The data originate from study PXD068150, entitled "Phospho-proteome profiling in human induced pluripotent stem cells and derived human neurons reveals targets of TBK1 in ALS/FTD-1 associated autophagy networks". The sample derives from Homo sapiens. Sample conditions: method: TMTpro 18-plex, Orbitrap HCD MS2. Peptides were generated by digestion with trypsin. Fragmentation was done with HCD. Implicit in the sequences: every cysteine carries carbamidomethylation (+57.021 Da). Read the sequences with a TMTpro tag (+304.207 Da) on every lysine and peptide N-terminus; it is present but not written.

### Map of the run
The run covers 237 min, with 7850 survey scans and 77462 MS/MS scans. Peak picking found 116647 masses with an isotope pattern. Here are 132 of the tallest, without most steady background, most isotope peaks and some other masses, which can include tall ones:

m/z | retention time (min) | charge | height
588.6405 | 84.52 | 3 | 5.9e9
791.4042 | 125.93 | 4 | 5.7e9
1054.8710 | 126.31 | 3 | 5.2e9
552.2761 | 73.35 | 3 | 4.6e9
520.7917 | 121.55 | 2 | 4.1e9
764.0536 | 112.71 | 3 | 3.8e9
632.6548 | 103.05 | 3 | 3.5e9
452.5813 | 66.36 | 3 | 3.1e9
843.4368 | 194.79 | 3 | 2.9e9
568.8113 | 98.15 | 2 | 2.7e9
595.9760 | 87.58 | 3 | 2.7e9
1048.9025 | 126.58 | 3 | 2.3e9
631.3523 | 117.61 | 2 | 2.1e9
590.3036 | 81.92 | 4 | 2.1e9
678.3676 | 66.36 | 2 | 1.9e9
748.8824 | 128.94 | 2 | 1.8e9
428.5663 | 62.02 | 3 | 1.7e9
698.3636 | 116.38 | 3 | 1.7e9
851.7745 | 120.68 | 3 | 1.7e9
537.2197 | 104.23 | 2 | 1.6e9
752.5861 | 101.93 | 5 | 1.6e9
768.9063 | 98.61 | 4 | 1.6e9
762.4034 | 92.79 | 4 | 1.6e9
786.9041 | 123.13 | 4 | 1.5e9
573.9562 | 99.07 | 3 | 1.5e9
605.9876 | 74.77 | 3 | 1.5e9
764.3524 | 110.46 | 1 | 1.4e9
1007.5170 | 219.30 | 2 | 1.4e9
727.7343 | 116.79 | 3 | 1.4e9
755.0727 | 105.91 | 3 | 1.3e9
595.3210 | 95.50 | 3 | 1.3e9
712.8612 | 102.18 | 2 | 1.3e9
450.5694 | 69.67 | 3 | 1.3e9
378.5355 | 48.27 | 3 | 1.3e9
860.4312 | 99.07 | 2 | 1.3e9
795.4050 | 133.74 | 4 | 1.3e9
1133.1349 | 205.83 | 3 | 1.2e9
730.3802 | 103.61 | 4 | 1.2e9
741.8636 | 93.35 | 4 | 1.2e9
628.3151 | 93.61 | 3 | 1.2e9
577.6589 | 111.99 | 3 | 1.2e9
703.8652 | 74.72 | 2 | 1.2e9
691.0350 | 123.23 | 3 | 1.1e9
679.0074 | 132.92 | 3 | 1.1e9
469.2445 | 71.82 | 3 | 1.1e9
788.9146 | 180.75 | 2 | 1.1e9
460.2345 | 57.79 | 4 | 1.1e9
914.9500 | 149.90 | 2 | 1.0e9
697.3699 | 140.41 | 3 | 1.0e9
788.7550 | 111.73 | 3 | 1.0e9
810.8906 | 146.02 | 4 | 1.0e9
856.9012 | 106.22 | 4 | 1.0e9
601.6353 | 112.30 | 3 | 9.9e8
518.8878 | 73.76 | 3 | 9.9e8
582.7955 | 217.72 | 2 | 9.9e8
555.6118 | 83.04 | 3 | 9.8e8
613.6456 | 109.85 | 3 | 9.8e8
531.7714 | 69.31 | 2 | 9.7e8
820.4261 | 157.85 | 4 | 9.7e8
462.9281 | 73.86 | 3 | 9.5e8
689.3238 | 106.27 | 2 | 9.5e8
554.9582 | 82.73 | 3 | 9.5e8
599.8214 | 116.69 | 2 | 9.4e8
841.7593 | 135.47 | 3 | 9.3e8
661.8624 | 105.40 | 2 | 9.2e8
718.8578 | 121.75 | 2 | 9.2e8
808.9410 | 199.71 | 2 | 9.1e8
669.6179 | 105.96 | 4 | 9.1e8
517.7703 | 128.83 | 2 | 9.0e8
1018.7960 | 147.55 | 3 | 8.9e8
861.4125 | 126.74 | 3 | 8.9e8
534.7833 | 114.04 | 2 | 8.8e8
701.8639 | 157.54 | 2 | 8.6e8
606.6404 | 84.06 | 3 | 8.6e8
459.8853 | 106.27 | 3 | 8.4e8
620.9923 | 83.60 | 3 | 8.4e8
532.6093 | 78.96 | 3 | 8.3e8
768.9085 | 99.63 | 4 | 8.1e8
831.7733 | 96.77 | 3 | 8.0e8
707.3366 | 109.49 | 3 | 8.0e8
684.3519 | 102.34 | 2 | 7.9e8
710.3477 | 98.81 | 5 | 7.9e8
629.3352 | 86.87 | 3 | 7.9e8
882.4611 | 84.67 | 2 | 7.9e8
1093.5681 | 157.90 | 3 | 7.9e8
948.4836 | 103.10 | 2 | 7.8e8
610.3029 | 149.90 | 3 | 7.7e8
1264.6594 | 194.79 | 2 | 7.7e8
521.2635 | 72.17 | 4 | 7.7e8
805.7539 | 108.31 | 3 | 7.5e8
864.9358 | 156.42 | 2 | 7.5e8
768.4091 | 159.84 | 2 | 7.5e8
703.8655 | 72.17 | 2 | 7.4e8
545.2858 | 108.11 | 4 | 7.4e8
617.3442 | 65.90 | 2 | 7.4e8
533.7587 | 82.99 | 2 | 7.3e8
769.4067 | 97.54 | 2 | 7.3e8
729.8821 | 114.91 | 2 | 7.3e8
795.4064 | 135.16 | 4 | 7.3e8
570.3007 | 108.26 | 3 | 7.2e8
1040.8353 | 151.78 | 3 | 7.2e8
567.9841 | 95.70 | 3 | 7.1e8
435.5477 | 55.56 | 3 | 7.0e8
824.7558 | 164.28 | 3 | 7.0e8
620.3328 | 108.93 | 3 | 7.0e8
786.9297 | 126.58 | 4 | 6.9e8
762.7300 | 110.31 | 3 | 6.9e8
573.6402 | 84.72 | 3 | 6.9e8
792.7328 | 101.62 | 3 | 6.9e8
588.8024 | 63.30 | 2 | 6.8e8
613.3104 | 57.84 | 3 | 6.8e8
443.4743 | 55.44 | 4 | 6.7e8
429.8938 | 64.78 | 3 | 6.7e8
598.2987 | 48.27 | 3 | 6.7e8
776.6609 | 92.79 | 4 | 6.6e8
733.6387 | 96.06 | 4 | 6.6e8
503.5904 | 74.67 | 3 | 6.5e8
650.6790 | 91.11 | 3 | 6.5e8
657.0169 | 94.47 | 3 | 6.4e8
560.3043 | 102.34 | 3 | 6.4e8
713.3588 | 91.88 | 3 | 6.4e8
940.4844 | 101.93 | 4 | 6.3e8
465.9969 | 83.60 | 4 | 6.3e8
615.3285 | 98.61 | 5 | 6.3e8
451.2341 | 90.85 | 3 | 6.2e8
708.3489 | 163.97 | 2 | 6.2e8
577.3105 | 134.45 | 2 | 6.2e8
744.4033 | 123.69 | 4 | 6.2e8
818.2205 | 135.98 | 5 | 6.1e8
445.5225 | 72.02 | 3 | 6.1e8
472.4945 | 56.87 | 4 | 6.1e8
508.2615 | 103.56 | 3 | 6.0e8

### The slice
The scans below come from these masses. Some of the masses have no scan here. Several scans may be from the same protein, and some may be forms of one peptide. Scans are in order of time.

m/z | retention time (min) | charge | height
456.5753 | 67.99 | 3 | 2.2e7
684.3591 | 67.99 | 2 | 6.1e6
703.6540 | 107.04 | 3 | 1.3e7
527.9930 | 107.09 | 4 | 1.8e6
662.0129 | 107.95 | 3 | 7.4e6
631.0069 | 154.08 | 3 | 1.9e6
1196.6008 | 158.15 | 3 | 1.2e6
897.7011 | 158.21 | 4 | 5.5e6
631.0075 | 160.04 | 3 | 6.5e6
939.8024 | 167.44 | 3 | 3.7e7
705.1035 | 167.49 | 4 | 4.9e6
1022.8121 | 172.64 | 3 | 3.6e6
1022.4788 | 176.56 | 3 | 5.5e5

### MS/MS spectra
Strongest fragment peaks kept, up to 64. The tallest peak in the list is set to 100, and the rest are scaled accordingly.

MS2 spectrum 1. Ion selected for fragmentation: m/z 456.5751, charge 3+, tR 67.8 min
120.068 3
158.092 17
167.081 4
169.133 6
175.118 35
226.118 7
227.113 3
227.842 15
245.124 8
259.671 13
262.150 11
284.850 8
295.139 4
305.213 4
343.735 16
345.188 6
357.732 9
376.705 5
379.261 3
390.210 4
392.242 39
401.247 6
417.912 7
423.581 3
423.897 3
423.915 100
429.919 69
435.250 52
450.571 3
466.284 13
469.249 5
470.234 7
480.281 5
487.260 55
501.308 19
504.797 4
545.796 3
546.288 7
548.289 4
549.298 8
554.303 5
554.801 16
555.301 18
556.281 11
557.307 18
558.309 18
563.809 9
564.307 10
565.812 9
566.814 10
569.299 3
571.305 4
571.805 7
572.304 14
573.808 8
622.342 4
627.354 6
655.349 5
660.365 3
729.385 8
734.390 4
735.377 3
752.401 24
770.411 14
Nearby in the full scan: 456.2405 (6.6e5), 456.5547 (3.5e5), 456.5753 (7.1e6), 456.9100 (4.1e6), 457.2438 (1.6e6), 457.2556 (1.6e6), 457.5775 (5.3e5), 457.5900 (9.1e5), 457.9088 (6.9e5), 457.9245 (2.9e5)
Annotation: {"y(1)": 175.12, "y(2)": 262.15, "y(3)": 390.21, "y(4)": 487.26, "b(2)++": 259.67, "b(4)++": 357.73, "y(1)-NH3": 158.09, "y(2)-NH3": 245.12, "y(4)-H2O": 469.25, "y(4)-NH3": 470.23, "y(5)-H3PO4": 556.28, "y(6)-H3PO4": 655.35, "y(7)-H3PO4": 752.40, "y(7)-H3PO4++": 376.71, "b(2)-NH3": 501.31, "b(5)-H3PO4++": 392.24, "b(7)-H3PO4++": 504.80, "parent-H3PO4+++": 423.92, "parent-H2O+++": 450.57, "int. PQ": 226.12, "whole tag": 305.21}
Putative peptide: GRPVS(+79.97)PQSR
Estimated confidence: very strong
Next best: none close
From: Protein TANC1 (TANC1, Q9C0D5)

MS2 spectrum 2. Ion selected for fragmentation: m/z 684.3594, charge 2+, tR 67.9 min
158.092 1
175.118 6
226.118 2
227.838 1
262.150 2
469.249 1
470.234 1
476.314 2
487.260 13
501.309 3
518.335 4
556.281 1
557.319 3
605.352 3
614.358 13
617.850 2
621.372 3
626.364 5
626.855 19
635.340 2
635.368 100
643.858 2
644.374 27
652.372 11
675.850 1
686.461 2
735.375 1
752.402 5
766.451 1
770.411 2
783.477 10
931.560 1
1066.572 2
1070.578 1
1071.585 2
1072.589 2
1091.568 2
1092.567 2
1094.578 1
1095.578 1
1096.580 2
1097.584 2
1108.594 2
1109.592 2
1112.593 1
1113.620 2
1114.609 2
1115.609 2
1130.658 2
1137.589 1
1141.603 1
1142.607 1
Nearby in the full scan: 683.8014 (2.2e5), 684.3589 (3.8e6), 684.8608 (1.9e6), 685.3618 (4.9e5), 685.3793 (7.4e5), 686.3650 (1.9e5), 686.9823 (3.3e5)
Same neutral mass as scan 1, at another charge and at about the same time. Recurring here: scan 1's y(1), y(2) and y(4).
Annotation: {"y(1)": 175.12, "y(2)": 262.15, "y(4)": 487.26, "b(2)": 518.34, "y(1)-NH3": 158.09, "y(4)-H2O": 469.25, "y(4)-NH3": 470.23, "y(5)-H3PO4": 556.28, "y(7)-H3PO4": 752.40, "b(2)-NH3": 501.31, "b(5)-H3PO4": 783.48, "parent-H3PO4++": 635.37, "parent-NH3++": 675.85, "int. PQ": 226.12}
Putative peptide: GRPVS(+79.97)PQSR
Estimated confidence: very strong
Next best: none close
From: Protein TANC1 (TANC1, Q9C0D5)

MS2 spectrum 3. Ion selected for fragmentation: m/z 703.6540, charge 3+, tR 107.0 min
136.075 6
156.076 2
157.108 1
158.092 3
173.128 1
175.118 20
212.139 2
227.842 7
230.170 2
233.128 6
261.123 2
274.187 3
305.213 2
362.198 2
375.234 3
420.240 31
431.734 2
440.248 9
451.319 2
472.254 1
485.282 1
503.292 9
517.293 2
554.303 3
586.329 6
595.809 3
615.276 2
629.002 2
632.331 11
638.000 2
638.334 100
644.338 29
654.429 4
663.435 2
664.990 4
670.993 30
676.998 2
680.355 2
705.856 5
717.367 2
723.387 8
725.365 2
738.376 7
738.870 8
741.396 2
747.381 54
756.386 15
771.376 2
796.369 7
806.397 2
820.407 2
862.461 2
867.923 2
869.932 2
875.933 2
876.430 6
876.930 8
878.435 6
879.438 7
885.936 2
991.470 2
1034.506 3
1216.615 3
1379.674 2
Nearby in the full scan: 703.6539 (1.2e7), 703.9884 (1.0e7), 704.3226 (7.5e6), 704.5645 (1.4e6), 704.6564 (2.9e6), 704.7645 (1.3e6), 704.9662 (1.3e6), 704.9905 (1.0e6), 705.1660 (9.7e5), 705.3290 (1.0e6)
Annotation: {"y(1)": 175.12, "y(2)": 274.19, "y(3)": 375.23, "y(4)": 503.29, "b(1)": 420.24, "b(2)": 517.29, "b(3)": 680.36, "y(1)-H2O": 157.11, "y(1)-NH3": 158.09, "y(4)-H2O": 485.28, "y(5)-H3PO4": 586.33, "y(6)-H3PO4": 723.39, "y(6)-H3PO4++": 362.20, "y(7)-H3PO4++": 440.25, "y(9)-H3PO4++": 554.30, "y(13)-H3PO4++": 796.37, "b(5)-H3PO4": 806.40, "b(7)-H3PO4": 1034.51, "b(8)-H3PO4++": 595.81, "parent-H3PO4+++": 670.99, "immonium Y": 136.08, "whole tag": 305.21}
Putative peptide: DPYGS(+79.97)LDRHT(+79.97)QTVR
Estimated confidence: very strong
Next best: none close
From: MARVEL domain-containing protein 2 (MARVELD2, Q8N4S9)

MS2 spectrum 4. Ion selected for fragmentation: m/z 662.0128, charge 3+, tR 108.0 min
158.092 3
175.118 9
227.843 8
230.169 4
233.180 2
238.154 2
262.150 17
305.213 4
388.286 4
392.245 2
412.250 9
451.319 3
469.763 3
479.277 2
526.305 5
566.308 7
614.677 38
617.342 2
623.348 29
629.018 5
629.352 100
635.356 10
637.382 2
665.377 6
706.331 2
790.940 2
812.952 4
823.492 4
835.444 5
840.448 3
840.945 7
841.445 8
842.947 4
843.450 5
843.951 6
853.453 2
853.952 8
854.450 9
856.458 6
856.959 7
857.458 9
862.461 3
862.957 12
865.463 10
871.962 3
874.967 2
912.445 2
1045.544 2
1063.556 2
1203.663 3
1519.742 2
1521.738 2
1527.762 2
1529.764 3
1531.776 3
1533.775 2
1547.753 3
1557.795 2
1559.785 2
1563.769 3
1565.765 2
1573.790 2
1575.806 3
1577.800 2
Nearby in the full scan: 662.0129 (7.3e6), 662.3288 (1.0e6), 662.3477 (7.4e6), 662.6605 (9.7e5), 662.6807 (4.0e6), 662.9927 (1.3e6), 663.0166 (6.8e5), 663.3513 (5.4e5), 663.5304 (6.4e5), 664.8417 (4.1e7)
Annotation: {"y(1)": 175.12, "y(2)": 262.15, "y(4)": 823.49, "y(4)++": 412.25, "y(5)++": 469.76, "y(6)++": 526.31, "b(1)": 392.25, "b(2)": 479.28, "b(3)": 566.31, "b(4)": 665.38, "y(1)-NH3": 158.09, "b(6)-H3PO4": 835.44, "b(8)-H3PO4": 1063.56, "b(10)-H3PO4++": 812.95, "a(4)": 637.38, "parent-H3PO4+++": 629.35, "whole tag": 305.21}
Putative peptide: SSSVTS(+79.97)IDKESR
Estimated confidence: moderate
Next best: SSSVT(+79.97)SIDKESR [very weak]
The doubt is over which residue is modified.
From: Syntaxin-binding protein 5 (STXBP5, Q5T5C0)

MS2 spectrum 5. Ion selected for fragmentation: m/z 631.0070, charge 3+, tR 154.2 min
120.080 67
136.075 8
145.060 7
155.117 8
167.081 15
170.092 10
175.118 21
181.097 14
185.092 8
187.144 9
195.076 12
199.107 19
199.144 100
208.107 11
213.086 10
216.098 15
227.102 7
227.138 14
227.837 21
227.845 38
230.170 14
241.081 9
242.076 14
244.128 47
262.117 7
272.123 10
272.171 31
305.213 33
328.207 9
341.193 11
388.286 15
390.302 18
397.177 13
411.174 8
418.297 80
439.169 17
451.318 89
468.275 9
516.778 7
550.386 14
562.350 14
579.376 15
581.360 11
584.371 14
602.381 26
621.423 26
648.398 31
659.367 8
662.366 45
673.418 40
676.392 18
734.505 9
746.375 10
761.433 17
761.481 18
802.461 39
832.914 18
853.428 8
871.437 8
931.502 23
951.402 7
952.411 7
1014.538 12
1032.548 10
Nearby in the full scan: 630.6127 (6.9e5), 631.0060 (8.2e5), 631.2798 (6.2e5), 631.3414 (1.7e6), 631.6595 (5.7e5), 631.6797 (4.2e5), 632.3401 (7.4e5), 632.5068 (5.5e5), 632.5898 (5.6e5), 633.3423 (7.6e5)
Annotation: {"y(1)": 451.32, "y(2)": 579.38, "y(3)": 746.38, "b(1)": 418.30, "b(3)": 602.38, "b(4)": 673.42, "b(5)": 802.46, "b(6)": 931.50, "b(7)": 1032.55, "y(2)-NH3": 562.35, "y(3)-H3PO4": 648.40, "y(4)-H3PO4": 761.48, "b(3)-H2O": 584.37, "b(7)-H2O": 1014.54, "a(1)": 390.30, "whole tag": 305.21}
Putative peptide: LPSAEETLS(+79.97)QK
Estimated confidence: very strong
Next best: none close
From: Zinc finger protein 507 (ZNF507, Q8TCN5)

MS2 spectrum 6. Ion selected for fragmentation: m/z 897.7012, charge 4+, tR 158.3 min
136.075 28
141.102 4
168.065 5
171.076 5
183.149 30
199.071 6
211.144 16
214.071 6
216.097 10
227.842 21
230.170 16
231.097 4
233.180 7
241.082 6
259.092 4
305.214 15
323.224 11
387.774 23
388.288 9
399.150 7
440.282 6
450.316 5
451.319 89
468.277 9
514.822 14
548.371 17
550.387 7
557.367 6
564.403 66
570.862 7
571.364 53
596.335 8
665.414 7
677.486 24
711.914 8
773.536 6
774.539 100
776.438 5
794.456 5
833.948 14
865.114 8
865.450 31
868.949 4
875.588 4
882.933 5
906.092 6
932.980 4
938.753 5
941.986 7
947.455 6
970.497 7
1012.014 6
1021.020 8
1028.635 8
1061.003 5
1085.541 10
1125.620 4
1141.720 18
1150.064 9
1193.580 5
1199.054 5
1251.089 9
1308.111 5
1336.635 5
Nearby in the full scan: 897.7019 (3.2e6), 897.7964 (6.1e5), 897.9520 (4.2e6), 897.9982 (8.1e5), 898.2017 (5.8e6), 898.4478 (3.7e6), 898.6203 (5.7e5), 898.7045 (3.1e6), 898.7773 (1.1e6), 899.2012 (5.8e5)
Annotation: {"y(1)": 451.32, "y(2)": 564.40, "y(3)": 677.49, "y(4)": 774.54, "y(4)++": 387.77, "y(5)": 875.59, "b(1)": 468.28, "b(2)": 596.34, "b(3)": 1028.64, "b(3)++": 514.82, "b(4)": 1141.72, "b(4)++": 571.36, "b(9)++": 882.93, "b(10)++": 947.46, "b(15)++": 1199.05, "b(7)-H3PO4++": 711.91, "b(8)-H3PO4++": 776.44, "b(9)-H3PO4++": 833.95, "b(11)-H3PO4++": 941.99, "b(12)-H3PO4++": 970.50, "b(13)-H3PO4++": 1021.02, "b(13)-H2O++": 1061.00, "b(14)-H3PO4++": 1085.54, "b(15)-H3PO4++": 1150.06, "b(16)-H3PO4++": 1193.58, "b(17)-H3PO4++": 1251.09, "b(18)-H3PO4++": 1308.11, "a(1)": 440.28, "int. LP-CO": 183.15, "int. LP": 211.14, "int. NT": 216.10, "int. TE": 231.10, "int. EE-H2O": 241.08, "int. EE": 259.09, "immonium Y": 136.08, "whole tag": 305.21}
Putative peptide: YQKLPS(+79.97)DEDESGTEESDNTPLLK
Estimated confidence: very strong
Next best: none close
From: Kinase D-interacting substrate of 220 kDa (KIDINS220, Q9ULH0)

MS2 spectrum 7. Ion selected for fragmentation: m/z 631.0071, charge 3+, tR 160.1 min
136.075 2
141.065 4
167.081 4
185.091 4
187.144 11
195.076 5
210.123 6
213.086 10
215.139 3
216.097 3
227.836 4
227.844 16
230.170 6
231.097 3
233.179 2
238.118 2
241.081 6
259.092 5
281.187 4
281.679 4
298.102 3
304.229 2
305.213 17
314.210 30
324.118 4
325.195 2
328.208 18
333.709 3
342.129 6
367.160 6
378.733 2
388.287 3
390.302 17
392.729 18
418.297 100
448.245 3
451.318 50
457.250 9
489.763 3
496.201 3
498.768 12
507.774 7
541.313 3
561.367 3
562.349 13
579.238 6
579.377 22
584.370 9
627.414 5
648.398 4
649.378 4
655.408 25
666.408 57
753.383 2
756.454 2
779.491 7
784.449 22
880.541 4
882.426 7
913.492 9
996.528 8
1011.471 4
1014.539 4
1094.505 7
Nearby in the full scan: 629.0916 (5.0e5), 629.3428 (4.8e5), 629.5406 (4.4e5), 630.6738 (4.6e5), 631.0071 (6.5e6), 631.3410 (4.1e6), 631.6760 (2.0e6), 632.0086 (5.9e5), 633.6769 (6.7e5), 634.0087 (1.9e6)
The same precursor as scan 5, but 6 min later. A modification may sit on another residue here, which would move the fragments between the two sites. Recurring here: scan 5's b(1), y(1) and y(2).
Annotation: {"y(1)": 451.32, "y(2)": 579.38, "y(3)": 666.41, "y(3)++": 333.71, "y(4)": 779.49, "y(5)": 880.54, "b(1)": 418.30, "b(4)": 753.38, "b(5)": 882.43, "b(6)": 1011.47, "y(2)-H2O": 561.37, "y(2)-NH3": 562.35, "y(2)-NH3++": 281.68, "y(3)-H2O": 648.40, "y(3)-NH3": 649.38, "y(3)-NH3++": 325.20, "b(3)-H3PO4": 584.37, "b(4)-H3PO4": 655.41, "b(5)-H3PO4": 784.45, "b(6)-H3PO4": 913.49, "b(7)-H3PO4": 1014.54, "b(7)-H2O": 1094.51, "a(1)": 390.30, "int. TL-CO": 187.14, "int. ET-H2O": 213.09, "int. TL": 215.14, "int. SQ": 216.10, "int. ET": 231.10, "int. EE-H2O": 241.08, "int. EE": 259.09, "whole tag": 305.21}
Putative peptide: LPS(+79.97)AEETLSQK
Estimated confidence: very strong
Next best: none close
From: Zinc finger protein 507 (ZNF507, Q8TCN5)

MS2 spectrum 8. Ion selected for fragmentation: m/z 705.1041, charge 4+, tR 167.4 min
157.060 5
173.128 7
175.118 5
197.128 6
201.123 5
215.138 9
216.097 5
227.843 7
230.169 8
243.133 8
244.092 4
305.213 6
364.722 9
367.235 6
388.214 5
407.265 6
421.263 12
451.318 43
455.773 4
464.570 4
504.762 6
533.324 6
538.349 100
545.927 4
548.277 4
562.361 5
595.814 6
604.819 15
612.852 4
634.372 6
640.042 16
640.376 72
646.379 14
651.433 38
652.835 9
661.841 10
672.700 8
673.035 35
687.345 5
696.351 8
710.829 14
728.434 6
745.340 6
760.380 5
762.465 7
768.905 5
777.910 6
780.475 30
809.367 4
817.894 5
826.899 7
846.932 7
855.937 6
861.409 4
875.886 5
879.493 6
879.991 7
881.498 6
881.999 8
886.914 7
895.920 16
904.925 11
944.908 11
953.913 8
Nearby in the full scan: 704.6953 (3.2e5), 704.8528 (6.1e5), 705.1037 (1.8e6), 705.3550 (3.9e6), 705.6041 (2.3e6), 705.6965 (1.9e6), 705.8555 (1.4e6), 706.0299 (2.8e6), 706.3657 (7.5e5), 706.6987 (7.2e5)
Annotation: {"y(1)": 451.32, "y(2)": 538.35, "y(3)": 651.43, "y(4)": 780.48, "b(2)": 562.36, "b(9)++": 710.83, "b(12)++": 875.89, "y(4)-H2O": 762.47, "b(4)-H3PO4": 728.43, "b(4)-H3PO4++": 364.72, "b(5)-H3PO4++": 421.26, "b(6)-H3PO4++": 504.76, "b(7)-H3PO4++": 548.28, "b(8)-H3PO4++": 604.82, "b(9)-H3PO4++": 661.84, "b(10)-H2O++": 745.34, "b(11)-H2O++": 809.37, "b(12)-H3PO4++": 826.90, "b(14)-H2O++": 953.91, "int. SL-CO": 173.13, "int. SL": 201.12, "int. IE-CO": 215.14, "int. SQ": 216.10, "int. IE": 243.13, "int. QD": 244.09, "whole tag": 305.21}
Putative peptide: RTPS(+79.97)LS(+79.97)SLNSQDSSIEISK
Estimated confidence: strong
Next best: RTPS(+79.97)LSS(+79.97)LNSQDSSIEISK [very weak]; RT(+79.97)PSLS(+79.97)SLNSQDSSIEISK [very weak]
The doubt is over which residue is modified.
From: Kinase D-interacting substrate of 220 kDa (KIDINS220, Q9ULH0)

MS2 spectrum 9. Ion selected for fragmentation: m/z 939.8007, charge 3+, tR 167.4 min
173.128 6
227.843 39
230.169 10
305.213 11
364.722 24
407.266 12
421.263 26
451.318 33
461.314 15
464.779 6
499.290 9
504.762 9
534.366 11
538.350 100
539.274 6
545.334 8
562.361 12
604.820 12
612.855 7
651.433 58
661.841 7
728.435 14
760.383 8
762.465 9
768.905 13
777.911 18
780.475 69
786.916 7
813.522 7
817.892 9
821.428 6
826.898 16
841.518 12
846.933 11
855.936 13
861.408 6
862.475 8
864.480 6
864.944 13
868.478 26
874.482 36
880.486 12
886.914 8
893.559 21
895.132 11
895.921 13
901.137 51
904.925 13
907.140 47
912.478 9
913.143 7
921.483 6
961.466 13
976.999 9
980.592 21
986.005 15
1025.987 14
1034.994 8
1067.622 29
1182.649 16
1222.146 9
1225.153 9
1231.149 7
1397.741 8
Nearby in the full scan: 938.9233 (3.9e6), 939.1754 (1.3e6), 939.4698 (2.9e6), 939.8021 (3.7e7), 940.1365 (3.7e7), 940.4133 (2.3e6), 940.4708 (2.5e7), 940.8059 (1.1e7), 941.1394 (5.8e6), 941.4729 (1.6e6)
Same neutral mass as scan 8, at another charge and at about the same time. Shared peaks include that scan's b(2), y(1), y(2), y(3) and y(4).
Annotation: {"y(1)": 451.32, "y(2)": 538.35, "y(3)": 651.43, "y(4)": 780.48, "y(5)": 893.56, "y(6)": 980.59, "y(7)": 1067.62, "y(8)": 1182.65, "y(10)": 1397.74, "b(1)": 461.31, "b(2)": 562.36, "y(4)-H2O": 762.47, "b(2)-NH3": 545.33, "b(4)-H3PO4": 728.44, "b(4)-H3PO4++": 364.72, "b(5)-H3PO4": 841.52, "b(5)-H2O": 921.48, "b(5)-H3PO4++": 421.26, "b(6)-H3PO4++": 504.76, "b(8)-H3PO4++": 604.82, "b(9)-H3PO4++": 661.84, "b(12)-H3PO4++": 826.90, "b(16)-H3PO4++": 1034.99, "a(2)": 534.37, "parent-H3PO4+++": 907.14, "whole tag": 305.21}
Putative peptide: RTPS(+79.97)LS(+79.97)SLNSQDSSIEISK
Estimated confidence: weak
Next best: RTPS(+79.97)LSS(+79.97)LNSQDSSIEISK [weak]
The doubt is over which residue is modified.
From: Kinase D-interacting substrate of 220 kDa (KIDINS220, Q9ULH0)

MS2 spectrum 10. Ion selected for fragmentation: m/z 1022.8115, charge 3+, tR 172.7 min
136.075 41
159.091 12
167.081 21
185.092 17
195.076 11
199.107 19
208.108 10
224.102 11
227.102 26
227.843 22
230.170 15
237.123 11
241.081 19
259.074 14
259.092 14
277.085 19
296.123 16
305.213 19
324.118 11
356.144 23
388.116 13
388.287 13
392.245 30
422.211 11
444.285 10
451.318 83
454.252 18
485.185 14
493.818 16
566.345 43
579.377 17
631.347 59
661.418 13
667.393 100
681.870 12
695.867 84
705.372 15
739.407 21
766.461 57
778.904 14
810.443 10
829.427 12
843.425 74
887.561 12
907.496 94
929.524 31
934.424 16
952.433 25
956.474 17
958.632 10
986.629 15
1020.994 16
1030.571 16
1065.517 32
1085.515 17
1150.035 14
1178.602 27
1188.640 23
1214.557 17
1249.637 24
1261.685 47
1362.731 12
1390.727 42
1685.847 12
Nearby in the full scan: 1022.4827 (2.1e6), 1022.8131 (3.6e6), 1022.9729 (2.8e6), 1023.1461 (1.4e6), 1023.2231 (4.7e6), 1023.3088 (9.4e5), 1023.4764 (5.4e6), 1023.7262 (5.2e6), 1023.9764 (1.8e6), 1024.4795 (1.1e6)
Annotation: {"y(1)": 451.32, "y(2)": 579.38, "y(3)": 739.41, "y(4)": 810.44, "y(5)": 907.50, "y(5)++": 454.25, "b(1)": 392.25, "b(4)": 705.37, "b(6)": 952.43, "b(7)": 1065.52, "b(8)": 1178.60, "b(9)": 1249.64, "b(6)-H2O": 934.42, "int. PEE": 356.14, "immonium W": 159.09, "whole tag": 305.21}
Putative peptide: SPSECSLIASS(+79.97)PEENWPACQK isolated at M+1
Estimated confidence: strong
Next best: SPSECSLIAS(+79.97)SPEENWPACQK isolated at M+1 [very weak]
The doubt is over which residue is modified.
From: Kinase D-interacting substrate of 220 kDa (KIDINS220, Q9ULH0)

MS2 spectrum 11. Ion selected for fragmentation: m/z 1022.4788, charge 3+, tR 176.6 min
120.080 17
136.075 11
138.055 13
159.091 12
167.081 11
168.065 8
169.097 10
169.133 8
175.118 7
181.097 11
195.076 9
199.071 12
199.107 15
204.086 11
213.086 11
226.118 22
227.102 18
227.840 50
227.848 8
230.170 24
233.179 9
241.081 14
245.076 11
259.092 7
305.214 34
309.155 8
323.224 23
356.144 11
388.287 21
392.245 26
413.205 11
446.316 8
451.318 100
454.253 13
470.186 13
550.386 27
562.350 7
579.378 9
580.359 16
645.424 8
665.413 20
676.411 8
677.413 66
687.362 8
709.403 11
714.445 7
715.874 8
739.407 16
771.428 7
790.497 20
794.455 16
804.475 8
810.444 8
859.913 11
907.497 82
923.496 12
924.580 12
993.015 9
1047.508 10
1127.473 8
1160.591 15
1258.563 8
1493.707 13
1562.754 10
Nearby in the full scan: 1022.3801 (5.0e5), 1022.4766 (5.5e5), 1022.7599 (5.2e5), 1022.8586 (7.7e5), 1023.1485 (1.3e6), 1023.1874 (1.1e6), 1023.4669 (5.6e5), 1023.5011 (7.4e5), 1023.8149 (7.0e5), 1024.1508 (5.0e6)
Annotation: {"y(1)": 451.32, "y(2)": 579.38, "y(3)": 739.41, "y(4)": 810.44, "y(5)": 907.50, "y(5)++": 454.25, "y(10)": 1562.75, "b(1)": 392.25, "b(8)": 1258.56, "y(2)-NH3": 562.35, "y(12)-H2O++": 859.91, "b(4)-H3PO4": 687.36, "b(7)-H3PO4": 1047.51, "b(7)-H2O": 1127.47, "b(8)-H3PO4": 1160.59, "int. PEE": 356.14, "int. PEEN": 470.19, "immonium W": 159.09, "whole tag": 305.21}
Putative peptide: SPS(+79.97)ECSLIASSPEENWPACQK
Estimated confidence: moderate
Next best: SPSECS(+79.97)LIASSPEENWPACQK [very weak]
The doubt is over which residue is modified.
From: Kinase D-interacting substrate of 220 kDa (KIDINS220, Q9ULH0)

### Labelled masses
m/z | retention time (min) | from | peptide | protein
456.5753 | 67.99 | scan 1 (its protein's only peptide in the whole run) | GRPVS(+79.97)PQSR | TANC1 (rests on one peptide)
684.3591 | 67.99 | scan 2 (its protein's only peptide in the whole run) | GRPVS(+79.97)PQSR | TANC1 (rests on one peptide)
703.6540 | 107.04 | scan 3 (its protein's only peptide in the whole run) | DPYGS(+79.97)LDRHT(+79.97)QTVR | MARVELD2 (rests on one peptide)
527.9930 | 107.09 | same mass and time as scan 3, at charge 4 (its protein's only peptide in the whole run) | DPYGS(+79.97)LDRHT(+79.97)QTVR | MARVELD2 (rests on one peptide)
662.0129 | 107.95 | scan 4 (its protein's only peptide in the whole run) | SSSVTS(+79.97)IDKESR (site uncertain) | STXBP5 (rests on one peptide)
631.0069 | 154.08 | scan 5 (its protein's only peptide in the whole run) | LPSAEETLS(+79.97)QK | ZNF507 (rests on one peptide)
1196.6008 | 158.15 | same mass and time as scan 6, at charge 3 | YQKLPS(+79.97)DEDESGTEESDNTPLLK | KIDINS220
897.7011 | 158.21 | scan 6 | YQKLPS(+79.97)DEDESGTEESDNTPLLK | KIDINS220
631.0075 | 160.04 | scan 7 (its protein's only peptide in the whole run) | LPS(+79.97)AEETLSQK | ZNF507 (rests on one peptide)
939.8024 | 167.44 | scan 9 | RTPS(+79.97)LS(+79.97)SLNSQDSSIEISK (site uncertain) | KIDINS220
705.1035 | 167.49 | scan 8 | RTPS(+79.97)LS(+79.97)SLNSQDSSIEISK (site uncertain) | KIDINS220
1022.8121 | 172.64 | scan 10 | SPSECSLIASS(+79.97)PEENWPACQK isolated at M+1 (site uncertain) | KIDINS220
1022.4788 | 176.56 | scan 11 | SPS(+79.97)ECSLIASSPEENWPACQK (site uncertain) | KIDINS220

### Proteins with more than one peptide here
- Scans 6, 8, 9, 10 and 11: 3 peptides of Kinase D-interacting substrate of 220 kDa (KIDINS220, Q9ULH0). These scans cover residues 1356-1374, 1516-1538 and 1652-1672 of its 1771 residues.